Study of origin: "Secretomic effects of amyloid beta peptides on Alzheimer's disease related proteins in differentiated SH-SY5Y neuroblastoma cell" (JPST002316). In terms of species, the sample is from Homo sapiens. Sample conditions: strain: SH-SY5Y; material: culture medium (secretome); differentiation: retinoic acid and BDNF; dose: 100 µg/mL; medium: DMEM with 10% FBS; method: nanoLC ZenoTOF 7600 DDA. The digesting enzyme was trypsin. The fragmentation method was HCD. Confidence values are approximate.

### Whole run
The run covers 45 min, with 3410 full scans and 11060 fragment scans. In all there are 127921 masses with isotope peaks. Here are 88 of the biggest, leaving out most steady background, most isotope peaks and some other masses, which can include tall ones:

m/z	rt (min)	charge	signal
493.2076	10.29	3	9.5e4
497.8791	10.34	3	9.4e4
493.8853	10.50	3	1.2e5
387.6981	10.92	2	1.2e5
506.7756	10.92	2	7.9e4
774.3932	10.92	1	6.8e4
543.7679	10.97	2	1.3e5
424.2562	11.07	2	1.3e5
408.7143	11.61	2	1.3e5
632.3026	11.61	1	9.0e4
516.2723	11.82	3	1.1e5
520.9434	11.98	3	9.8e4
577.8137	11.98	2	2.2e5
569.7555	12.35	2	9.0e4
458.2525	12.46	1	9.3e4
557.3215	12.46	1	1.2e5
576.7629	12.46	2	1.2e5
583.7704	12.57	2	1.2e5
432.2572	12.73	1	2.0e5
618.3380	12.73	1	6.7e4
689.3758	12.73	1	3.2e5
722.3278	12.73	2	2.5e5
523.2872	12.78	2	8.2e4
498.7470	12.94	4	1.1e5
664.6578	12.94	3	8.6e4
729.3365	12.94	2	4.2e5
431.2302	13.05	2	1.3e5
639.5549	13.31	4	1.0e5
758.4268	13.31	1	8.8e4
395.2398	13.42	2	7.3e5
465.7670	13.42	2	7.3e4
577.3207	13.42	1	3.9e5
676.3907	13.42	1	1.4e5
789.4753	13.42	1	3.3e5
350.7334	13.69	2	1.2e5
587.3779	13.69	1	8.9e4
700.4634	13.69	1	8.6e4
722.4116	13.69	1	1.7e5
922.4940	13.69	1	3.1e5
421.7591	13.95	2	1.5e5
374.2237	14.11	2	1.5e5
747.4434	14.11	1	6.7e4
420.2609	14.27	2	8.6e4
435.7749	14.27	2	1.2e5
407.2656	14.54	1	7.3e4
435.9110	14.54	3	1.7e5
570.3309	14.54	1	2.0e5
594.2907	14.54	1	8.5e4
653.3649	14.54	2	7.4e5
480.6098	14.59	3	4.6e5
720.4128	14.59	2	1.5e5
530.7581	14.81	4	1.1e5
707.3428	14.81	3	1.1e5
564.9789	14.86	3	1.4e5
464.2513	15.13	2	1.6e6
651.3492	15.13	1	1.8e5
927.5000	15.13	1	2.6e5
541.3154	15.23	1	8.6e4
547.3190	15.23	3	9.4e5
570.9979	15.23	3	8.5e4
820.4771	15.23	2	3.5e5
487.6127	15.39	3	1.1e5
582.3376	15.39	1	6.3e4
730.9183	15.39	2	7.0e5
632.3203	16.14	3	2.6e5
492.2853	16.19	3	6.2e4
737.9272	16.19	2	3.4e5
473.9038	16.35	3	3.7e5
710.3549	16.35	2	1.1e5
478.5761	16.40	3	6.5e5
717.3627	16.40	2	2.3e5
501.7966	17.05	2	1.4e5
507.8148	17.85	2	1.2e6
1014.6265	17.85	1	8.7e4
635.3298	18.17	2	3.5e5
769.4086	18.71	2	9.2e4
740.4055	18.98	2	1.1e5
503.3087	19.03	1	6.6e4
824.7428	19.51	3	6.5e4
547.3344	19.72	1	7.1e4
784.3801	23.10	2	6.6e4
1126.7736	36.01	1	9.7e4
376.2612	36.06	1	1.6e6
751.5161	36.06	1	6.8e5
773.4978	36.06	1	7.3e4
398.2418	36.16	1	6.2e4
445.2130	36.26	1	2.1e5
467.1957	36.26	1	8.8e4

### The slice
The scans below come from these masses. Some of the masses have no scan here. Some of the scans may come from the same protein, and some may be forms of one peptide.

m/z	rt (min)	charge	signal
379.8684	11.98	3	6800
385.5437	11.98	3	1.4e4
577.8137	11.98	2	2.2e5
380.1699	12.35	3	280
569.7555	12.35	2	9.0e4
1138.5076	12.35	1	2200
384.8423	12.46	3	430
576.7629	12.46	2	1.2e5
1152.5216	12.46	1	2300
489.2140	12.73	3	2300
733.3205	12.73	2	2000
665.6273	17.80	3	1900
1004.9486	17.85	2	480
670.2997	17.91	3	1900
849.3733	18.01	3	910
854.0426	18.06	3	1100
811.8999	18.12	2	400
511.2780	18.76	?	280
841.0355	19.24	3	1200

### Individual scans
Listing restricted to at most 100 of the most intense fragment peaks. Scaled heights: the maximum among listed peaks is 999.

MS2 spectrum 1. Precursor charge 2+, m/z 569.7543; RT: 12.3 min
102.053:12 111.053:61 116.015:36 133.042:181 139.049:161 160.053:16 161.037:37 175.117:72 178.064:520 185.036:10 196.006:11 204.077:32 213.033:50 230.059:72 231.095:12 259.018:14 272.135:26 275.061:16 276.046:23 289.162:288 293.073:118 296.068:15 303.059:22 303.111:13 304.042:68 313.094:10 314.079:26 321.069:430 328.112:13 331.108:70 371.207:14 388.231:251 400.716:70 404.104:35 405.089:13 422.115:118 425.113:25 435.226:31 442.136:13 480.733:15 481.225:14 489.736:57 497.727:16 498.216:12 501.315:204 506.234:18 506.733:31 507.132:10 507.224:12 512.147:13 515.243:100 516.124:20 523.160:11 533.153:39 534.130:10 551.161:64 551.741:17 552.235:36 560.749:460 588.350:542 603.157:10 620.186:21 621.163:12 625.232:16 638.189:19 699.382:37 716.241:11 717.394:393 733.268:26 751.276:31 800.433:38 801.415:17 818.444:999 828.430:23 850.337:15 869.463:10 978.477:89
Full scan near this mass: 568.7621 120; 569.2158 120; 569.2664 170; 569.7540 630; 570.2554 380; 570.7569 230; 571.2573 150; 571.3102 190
Peptide: C[Carbamidomethyl]C[Carbamidomethyl]TESLVNR
Confidence: almost certain
Peaks accounted for:
  175.117 y1
  289.162 y2
  388.231 y3
  501.315 y4
  588.350 y5
  717.394 y6
  818.444 y7
  978.477 y8
  489.736 y8^2+
  321.069 b2
  422.115 b3
  551.161 b4
  638.189 b5
  751.276 b6
  850.337 b7
  272.135 y2-NH3
  371.207 y3-NH3
  699.382 y6-H2O
  800.433 y7-H2O
  801.415 y7-NH3
  400.716 y7-H2O^2+
  480.733 y8-H2O^2+
  481.225 y8-NH3^2+
  303.059 b2-H2O
  404.104 b3-H2O
  533.153 b4-H2O
  620.186 b5-H2O
  733.268 b6-H2O
  133.042 a1
  293.073 a2
  560.749 precursor-H2O^2+

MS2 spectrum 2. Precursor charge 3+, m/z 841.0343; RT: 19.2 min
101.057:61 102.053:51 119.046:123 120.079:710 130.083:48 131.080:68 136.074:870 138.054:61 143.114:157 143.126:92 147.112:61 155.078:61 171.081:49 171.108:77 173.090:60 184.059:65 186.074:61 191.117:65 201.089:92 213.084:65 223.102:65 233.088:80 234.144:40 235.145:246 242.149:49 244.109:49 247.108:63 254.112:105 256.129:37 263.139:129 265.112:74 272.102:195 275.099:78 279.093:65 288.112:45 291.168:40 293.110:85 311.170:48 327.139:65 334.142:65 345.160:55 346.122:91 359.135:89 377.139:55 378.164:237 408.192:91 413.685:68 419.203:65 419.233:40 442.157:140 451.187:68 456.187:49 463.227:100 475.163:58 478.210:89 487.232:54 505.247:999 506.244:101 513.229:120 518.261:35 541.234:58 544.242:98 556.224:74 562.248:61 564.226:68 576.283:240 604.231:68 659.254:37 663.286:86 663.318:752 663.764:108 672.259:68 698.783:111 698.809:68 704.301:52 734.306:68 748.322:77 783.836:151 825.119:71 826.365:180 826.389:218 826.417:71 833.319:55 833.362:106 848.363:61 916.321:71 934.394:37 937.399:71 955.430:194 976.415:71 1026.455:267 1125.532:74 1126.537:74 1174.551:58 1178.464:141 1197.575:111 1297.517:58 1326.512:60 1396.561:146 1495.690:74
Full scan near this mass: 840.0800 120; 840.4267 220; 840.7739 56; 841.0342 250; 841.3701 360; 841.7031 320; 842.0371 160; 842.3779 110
Peptide: VYDYYETDEFAVAEYSAPC[Propionamide]SK
Confidence: highly likely
Peaks accounted for:
  147.112 y1
  234.144 y2
  408.192 y3
  505.247 y4
  576.283 y5
  663.318 y6
  826.365 y7
  413.685 y7^2+
  955.430 y8
  478.210 y8^2+
  1026.455 y9
  1125.532 y10
  263.139 b2
  378.164 b3
  541.234 b4
  704.301 b5
  833.319 b6
  934.394 b7
  1178.464 b9
  1396.561 b11
  487.232 y4-H2O
  937.399 y8-H2O
  235.145 a2
  201.089 int AE
  242.149 int AVA
  256.129 int SAP
  120.079 imm. F
  136.074 imm. Y
  1126.537 y10 13C

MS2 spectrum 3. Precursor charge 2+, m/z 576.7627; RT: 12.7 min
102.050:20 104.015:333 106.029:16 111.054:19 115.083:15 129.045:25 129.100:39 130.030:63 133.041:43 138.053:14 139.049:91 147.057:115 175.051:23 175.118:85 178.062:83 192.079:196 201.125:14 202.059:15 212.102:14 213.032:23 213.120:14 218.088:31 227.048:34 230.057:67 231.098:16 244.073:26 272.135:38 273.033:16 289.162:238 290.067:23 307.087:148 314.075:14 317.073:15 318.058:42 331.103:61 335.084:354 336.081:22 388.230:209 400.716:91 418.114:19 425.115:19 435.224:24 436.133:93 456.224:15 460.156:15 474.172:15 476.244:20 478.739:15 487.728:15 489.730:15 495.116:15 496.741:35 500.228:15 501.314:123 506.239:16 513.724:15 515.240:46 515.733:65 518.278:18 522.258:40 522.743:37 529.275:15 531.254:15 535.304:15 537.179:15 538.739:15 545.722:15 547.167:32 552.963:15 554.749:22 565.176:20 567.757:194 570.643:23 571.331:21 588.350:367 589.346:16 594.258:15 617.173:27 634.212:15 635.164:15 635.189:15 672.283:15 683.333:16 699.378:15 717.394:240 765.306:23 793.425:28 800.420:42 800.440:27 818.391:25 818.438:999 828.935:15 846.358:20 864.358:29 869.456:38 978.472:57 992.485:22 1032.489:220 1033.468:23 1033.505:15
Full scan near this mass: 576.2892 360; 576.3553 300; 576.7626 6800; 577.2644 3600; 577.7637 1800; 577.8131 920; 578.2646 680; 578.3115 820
Against scan 1, the neutral mass is about 14.02 Da heavier. Shared peaks include scan 1's y2, y3, y4, y5, y6, y7, y8 and y8^2+. Shifted by that mass: scan 1's b2 to 335.084, b3 to 436.133, b4 to 565.176, b7 to 864.358.
Peptide: C[Propionamide]C[Carbamidomethyl]TESLVNR
Confidence: highly likely
Peaks accounted for:
  175.118 y1
  289.162 y2
  388.230 y3
  501.314 y4
  588.350 y5
  717.394 y6
  818.438 y7
  978.472 y8
  489.730 y8^2+
  335.084 b2
  436.133 b3
  565.176 b4
  864.358 b7
  272.135 y2-NH3
  699.378 y6-H2O
  800.420 y7-H2O
  400.716 y7-H2O^2+
  317.073 b2-H2O
  547.167 b4-H2O
  846.358 b7-H2O
  147.057 a1
  307.087 a2
  537.179 a4
  567.757 precursor-H2O^2+
  201.125 int SL
  231.098 int TE
  133.041 imm. C(cam)

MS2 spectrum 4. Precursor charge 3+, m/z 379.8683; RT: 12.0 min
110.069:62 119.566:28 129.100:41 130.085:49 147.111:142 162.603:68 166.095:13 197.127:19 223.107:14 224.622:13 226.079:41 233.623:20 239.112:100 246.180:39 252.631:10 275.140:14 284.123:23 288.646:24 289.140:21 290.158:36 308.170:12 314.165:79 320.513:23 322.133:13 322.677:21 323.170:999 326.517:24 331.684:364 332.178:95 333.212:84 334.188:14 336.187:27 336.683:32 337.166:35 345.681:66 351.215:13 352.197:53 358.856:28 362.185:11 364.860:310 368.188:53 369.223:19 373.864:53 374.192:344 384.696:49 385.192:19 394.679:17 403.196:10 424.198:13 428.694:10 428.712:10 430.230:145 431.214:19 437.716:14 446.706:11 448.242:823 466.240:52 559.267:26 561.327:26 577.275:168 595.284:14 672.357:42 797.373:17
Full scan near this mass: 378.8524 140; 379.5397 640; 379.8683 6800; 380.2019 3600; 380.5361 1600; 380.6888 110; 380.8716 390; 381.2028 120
Peptide: HTLNQ[Ammonia-loss]IDSVK
Confidence: highly likely
Peaks accounted for:
  147.111 y1
  246.180 y2
  333.212 y3
  448.242 y4
  224.622 y4^2+
  561.327 y5
  672.357 y6
  336.683 y6^2+
  239.112 b2
  352.197 b3
  466.240 b4
  233.623 b4^2+
  577.275 b5
  289.140 b5^2+
  345.681 b6^2+
  403.196 b7^2+
  446.706 b8^2+
  129.100 y1-H2O
  130.085 y1-NH3
  430.230 y4-H2O
  431.214 y4-NH3
  384.696 y7-H2O^2+
  385.192 y7-NH3^2+
  334.188 b3-H2O
  559.267 b5-H2O
  337.166 b6-NH3^2+
  394.679 b7-NH3^2+
  373.864 precursor-H2O^3+
  374.192 precursor-NH3^3+
  226.079 int NQ[Ammonia-loss]
  110.069 imm. H

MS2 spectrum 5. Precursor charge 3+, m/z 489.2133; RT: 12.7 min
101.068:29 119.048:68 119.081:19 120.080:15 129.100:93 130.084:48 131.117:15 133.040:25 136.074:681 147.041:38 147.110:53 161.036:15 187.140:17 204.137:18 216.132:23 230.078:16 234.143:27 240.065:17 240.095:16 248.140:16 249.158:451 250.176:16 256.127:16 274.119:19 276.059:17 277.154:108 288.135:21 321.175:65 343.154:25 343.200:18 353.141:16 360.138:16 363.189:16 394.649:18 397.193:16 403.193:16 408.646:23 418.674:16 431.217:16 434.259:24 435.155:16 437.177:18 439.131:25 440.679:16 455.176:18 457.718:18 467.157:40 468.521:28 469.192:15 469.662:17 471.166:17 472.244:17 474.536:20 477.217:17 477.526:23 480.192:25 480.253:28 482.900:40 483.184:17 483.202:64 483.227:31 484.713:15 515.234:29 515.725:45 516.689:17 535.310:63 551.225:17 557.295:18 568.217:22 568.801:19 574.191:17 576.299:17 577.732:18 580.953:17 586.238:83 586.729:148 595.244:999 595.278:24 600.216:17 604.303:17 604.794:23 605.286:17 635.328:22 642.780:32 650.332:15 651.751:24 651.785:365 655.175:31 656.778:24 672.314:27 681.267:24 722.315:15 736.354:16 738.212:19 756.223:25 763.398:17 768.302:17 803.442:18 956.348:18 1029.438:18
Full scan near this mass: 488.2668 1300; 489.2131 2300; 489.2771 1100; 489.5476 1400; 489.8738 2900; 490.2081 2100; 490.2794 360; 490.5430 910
Peptide: YIC[Carbamidomethyl]DNQDTISSK with a sodium ion in place of a proton (+21.982 Da) (unlocalised)
Confidence: highly likely
Peaks accounted for:
  147.110 y1
  234.143 y2
  321.175 y3
  434.259 y4
  535.310 y5
  650.332 y6
  1029.438 y9
  515.234 y9^2+
  595.244 y10^2+
  651.785 y11^2+
  277.154 b2
  437.177 b3
  574.191 b4
  129.100 y1-H2O
  130.084 y1-NH3
  216.132 y2-H2O
  586.238 y10-H2O^2+
  586.729 y10-NH3^2+
  642.780 y11-H2O^2+
  249.158 a2
  483.202 precursor-H2O^3+
  274.119 int IC[Carbamidomethyl]
  136.074 imm. Y

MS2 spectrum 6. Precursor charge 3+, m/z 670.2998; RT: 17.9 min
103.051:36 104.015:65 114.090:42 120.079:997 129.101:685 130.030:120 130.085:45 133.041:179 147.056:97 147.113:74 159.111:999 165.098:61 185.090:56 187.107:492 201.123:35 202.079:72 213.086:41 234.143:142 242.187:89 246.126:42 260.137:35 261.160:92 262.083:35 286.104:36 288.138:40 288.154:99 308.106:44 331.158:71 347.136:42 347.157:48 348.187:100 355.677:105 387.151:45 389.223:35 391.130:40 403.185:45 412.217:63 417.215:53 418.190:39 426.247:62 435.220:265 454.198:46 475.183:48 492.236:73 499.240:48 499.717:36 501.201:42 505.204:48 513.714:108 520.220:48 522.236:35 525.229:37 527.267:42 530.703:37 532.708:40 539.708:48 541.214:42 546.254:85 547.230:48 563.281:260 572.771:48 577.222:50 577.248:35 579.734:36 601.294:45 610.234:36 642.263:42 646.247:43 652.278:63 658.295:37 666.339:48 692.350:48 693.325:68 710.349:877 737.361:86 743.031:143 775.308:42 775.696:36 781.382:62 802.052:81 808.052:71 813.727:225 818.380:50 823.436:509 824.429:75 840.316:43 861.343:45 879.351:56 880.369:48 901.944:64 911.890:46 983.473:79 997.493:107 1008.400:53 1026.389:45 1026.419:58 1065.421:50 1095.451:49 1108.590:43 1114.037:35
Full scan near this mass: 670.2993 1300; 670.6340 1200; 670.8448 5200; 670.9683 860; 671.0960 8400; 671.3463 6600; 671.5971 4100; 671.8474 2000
Peptide: SVTDC[Propionamide]TSNFC[Carbamidomethyl]LFQSNSK
Confidence: highly likely
Peaks accounted for:
  147.113 y1
  234.143 y2
  348.187 y3
  435.220 y4
  563.281 y5
  710.349 y6
  355.677 y6^2+
  823.436 y7
  412.217 y7^2+
  983.473 y8
  492.236 y8^2+
  911.890 y15^2+
  187.107 b2
  288.154 b3
  403.185 b4
  577.222 b5
  879.351 b8
  1026.419 b9
  129.101 y1-H2O
  130.085 y1-NH3
  331.158 y3-NH3
  417.215 y4-H2O
  418.190 y4-NH3
  546.254 y5-NH3
  692.350 y6-H2O
  693.325 y6-NH3
  347.157 y6-NH3^2+
  861.343 b8-H2O
  1008.400 b9-H2O
  159.111 a2
  201.123 int VT
  261.160 int LF
  308.106 int FC[Carbamidomethyl]
  391.130 int TDC[Propionamide]
  120.079 imm. F
  133.041 imm. C(cam)

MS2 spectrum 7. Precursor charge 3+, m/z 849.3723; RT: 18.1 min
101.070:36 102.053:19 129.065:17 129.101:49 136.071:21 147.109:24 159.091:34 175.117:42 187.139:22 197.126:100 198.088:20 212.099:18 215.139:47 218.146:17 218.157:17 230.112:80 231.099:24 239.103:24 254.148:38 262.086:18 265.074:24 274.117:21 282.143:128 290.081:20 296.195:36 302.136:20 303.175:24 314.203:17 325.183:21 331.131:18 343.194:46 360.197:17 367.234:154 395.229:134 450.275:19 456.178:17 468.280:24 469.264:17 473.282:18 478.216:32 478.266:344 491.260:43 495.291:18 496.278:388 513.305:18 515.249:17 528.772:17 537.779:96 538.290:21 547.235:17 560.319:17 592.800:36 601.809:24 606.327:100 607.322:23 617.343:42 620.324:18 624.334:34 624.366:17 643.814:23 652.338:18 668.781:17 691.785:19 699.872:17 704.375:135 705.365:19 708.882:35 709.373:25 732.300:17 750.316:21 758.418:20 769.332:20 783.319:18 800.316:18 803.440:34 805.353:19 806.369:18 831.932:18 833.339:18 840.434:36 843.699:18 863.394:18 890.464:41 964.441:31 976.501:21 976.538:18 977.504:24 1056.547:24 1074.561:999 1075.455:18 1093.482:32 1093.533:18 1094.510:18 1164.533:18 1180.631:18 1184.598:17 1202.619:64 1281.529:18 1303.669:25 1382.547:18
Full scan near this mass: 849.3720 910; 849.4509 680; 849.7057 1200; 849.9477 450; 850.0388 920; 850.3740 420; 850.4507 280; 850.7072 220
Peptide: WSGFSGGAIEC[Carbamidomethyl]ETAENTEEC[Carbamidomethyl]IAK
Confidence: highly likely
Peaks accounted for:
  218.146 y2
  491.260 y4
  964.441 y8
  1093.482 y9
  547.235 y9^2+
  1164.533 y10
  274.117 b2
  478.216 b4
  750.316 b8
  863.394 b9
  1281.529 b12
  1382.547 b13
  129.101 y1-H2O
  314.203 y3-NH3
  1075.455 y9-H2O
  833.339 y14-H2O^2+
  732.300 b8-H2O
  843.699 precursor-NH3^3+
  159.091 imm. W

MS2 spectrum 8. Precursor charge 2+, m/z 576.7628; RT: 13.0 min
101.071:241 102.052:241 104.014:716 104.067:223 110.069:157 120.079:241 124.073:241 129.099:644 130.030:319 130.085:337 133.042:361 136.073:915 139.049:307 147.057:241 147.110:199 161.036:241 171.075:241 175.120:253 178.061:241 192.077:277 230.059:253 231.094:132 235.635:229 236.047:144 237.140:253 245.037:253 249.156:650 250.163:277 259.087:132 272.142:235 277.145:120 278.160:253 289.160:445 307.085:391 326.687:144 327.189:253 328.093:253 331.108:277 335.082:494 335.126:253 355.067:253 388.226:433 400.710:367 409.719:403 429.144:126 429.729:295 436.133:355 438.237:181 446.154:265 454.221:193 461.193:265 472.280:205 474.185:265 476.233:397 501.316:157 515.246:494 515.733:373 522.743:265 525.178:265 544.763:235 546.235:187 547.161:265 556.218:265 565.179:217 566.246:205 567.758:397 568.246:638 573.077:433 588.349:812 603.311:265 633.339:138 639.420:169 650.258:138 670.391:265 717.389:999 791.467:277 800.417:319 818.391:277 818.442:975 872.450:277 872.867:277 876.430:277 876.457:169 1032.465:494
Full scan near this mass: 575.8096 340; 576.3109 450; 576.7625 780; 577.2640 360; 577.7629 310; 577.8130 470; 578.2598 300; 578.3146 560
Same precursor as scan 3 and at about the same time. A modification may sit on another residue here, which would move the fragments between the two sites. Shared peaks include that scan's b4, y1, y2, y3, y4, y5, y6 and y7.
Peptide: C[Carbamidomethyl]C[Propionamide]TESLVNR
Confidence: highly likely
Peaks accounted for:
  175.120 y1
  289.160 y2
  388.226 y3
  501.316 y4
  588.349 y5
  717.389 y6
  818.442 y7
  409.719 y7^2+
  335.082 b2
  436.133 b3
  565.179 b4
  800.417 y7-H2O
  400.710 y7-H2O^2+
  547.161 b4-H2O
  133.042 a1
  307.085 a2
  567.758 precursor-H2O^2+
  568.246 precursor-NH3^2+

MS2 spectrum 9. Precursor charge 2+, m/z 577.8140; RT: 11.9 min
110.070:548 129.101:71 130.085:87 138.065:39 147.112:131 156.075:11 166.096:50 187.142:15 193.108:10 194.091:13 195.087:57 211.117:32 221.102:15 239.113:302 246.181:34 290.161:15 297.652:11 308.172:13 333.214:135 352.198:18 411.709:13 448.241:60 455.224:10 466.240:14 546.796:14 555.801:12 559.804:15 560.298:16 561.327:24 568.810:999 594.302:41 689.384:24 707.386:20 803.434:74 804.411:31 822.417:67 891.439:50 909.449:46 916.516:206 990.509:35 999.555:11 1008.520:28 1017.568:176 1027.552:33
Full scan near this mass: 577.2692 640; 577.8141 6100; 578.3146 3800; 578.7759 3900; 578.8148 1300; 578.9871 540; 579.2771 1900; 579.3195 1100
Against scan 4, the neutral mass is about 17.03 Da heavier. The peaks in common include scan 4's b2, b3, b4, y1, y2, y3, y4 and y5. Shifted by that mass, divided by the ion's charge: that scan's b5 to 594.302, b5^2+ to 297.652, b7^2+ to 411.709, b8^2+ to 455.224, y6 to 689.384.
Peptide: HTLNQIDSVK
Confidence: almost certain
Peaks accounted for:
  147.112 y1
  246.181 y2
  333.214 y3
  448.241 y4
  561.327 y5
  689.384 y6
  803.434 y7
  916.516 y8
  1017.568 y9
  239.113 b2
  352.198 b3
  466.240 b4
  594.302 b5
  297.652 b5^2+
  707.386 b6
  822.417 b7
  411.709 b7^2+
  909.449 b8
  455.224 b8^2+
  1008.520 b9
  129.101 y1-H2O
  130.085 y1-NH3
  999.555 y9-H2O
  221.102 b2-H2O
  804.411 b7-H2O
  891.439 b8-H2O
  990.509 b9-H2O
  211.117 a2
  568.810 precursor-H2O^2+
  110.070 imm. H

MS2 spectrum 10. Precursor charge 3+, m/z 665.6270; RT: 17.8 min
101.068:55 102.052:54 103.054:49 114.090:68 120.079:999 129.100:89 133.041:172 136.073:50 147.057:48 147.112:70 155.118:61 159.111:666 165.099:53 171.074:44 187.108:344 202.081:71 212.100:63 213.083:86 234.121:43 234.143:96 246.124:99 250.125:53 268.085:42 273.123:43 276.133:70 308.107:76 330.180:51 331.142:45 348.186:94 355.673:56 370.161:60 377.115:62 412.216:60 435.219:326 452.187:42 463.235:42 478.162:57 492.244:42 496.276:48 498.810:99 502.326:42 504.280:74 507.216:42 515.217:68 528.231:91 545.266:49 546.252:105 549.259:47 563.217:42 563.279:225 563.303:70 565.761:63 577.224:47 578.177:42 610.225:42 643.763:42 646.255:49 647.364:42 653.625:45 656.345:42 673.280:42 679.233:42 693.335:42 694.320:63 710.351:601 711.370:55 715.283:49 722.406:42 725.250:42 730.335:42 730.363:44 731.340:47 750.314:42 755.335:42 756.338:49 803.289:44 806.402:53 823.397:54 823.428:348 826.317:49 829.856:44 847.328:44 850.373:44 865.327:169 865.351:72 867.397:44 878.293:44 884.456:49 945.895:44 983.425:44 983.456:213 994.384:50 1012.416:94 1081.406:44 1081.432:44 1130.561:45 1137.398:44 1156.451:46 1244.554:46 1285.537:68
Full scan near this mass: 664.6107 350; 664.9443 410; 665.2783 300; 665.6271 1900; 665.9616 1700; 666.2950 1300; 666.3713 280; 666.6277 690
Relative to scan 6, this peptide measures about 14.02 Da lighter. Shared peaks include that scan's y3, y4, y5, y6, y6^2+, y7, y7^2+ and y8. Moved by the same mass: scan 6's b5 to 563.217, b8 to 865.327, b9 to 1012.416.
Peptide: SVTDC[Carbamidomethyl]TSNFC[Carbamidomethyl]LFQSNSK
Confidence: almost certain
Peaks accounted for:
  147.112 y1
  234.143 y2
  348.186 y3
  435.219 y4
  563.279 y5
  710.351 y6
  355.673 y6^2+
  823.428 y7
  412.216 y7^2+
  983.456 y8
  565.761 y9^2+
  1244.554 y10
  187.108 b2
  563.217 b5
  865.327 b8
  1012.416 b9
  1285.537 b11
  330.180 y3-H2O
  545.266 y5-H2O
  546.252 y5-NH3
  806.402 y7-NH3
  945.895 y16-NH3^2+
  646.255 b6-H2O
  847.328 b8-H2O
  994.384 b9-H2O
  159.111 a2
  202.081 int SN
  276.133 int FQ
  308.107 int FC[Carbamidomethyl]
  478.162 int TDC[Carbamidomethyl]T
  120.079 imm. F
  133.041 imm. C(cam)

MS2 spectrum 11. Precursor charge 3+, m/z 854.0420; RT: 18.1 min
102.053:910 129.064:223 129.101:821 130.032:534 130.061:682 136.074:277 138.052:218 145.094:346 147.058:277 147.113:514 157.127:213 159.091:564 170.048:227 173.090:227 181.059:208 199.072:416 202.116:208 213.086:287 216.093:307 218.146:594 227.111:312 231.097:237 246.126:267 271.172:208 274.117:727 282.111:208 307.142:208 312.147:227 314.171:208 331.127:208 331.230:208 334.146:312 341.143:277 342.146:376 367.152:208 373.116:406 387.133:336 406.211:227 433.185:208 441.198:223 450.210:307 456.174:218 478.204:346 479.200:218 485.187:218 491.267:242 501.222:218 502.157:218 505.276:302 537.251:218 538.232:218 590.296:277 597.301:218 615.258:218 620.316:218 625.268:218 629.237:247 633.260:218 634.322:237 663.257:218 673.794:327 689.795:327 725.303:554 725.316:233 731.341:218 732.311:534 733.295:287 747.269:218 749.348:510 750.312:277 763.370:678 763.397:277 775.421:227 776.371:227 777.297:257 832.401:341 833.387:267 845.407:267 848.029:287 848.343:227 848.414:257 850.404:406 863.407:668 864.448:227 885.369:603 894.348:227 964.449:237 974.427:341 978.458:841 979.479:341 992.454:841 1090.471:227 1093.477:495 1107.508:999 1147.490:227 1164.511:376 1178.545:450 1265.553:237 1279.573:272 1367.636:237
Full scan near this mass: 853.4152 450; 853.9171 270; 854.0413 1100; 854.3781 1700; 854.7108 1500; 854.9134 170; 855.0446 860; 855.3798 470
Against scan 7, the neutral mass is about 14.01 Da heavier. The peaks in common include scan 7's b2, b4, b8, b9, y2, y4 and y8. Moved by the same mass: that scan's y9 to 1107.508, y10 to 1178.545.
Peptide: WSGFSGGAIEC[Carbamidomethyl]ETAE[Methyl]NTEEC[Carbamidomethyl]IAK
Confidence: about even
Other candidates: WSGFSGGAIEC[Carbamidomethyl]ETAENTEE[Methyl]C[Carbamidomethyl]IAK, less likely; WSGFSGGAIEC[Carbamidomethyl]E[Methyl]TAENTEEC[Carbamidomethyl]IAK, less likely
These differ only in where the modification sits.
Peaks accounted for (best match):
  147.113 y1
  218.146 y2
  331.230 y3
  491.267 y4
  620.316 y5
  749.348 y6
  850.404 y7
  964.449 y8
  1107.508 y9
  1178.545 y10
  1279.573 y11
  274.117 b2
  478.204 b4
  750.312 b8
  863.407 b9
  992.454 b10
  129.101 y1-H2O
  731.341 y6-H2O
  832.401 y7-H2O
  833.387 y7-NH3
  1090.471 y9-NH3
  732.311 b8-H2O
  845.407 b9-H2O
  974.427 b10-H2O
  246.126 a2
  848.029 precursor-H2O^3+
  314.171 int AIE
  159.091 imm. W

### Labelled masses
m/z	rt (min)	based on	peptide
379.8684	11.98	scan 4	HTLNQ[Ammonia-loss]IDSVK
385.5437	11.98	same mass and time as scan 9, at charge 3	HTLNQIDSVK
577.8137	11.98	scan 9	HTLNQIDSVK
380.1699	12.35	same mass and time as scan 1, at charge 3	C[Carbamidomethyl]C[Carbamidomethyl]TESLVNR
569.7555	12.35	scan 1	C[Carbamidomethyl]C[Carbamidomethyl]TESLVNR
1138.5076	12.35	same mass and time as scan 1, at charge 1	C[Carbamidomethyl]C[Carbamidomethyl]TESLVNR
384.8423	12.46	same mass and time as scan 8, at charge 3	C[Carbamidomethyl]C[Propionamide]TESLVNR
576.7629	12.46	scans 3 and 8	C[Propionamide]C[Carbamidomethyl]TESLVNR
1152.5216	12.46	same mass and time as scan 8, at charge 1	C[Carbamidomethyl]C[Propionamide]TESLVNR
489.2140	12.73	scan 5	YIC[Carbamidomethyl]DNQDTISSK, carrying a sodium ion in place of a proton (+21.982 Da) at an undetermined site
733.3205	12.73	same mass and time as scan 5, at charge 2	YIC[Carbamidomethyl]DNQDTISSK, carrying a sodium ion in place of a proton (+21.982 Da) at an undetermined site
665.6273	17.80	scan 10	SVTDC[Carbamidomethyl]TSNFC[Carbamidomethyl]LFQSNSK
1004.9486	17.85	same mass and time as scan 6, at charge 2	SVTDC[Propionamide]TSNFC[Carbamidomethyl]LFQSNSK
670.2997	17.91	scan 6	SVTDC[Propionamide]TSNFC[Carbamidomethyl]LFQSNSK
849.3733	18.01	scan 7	WSGFSGGAIEC[Carbamidomethyl]ETAENTEEC[Carbamidomethyl]IAK
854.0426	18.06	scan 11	WSGFSGGAIEC[Carbamidomethyl]ETAE[Methyl]NTEEC[Carbamidomethyl]IAK (uncertain)
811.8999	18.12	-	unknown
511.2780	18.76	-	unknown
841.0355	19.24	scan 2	VYDYYETDEFAVAEYSAPC[Propionamide]SK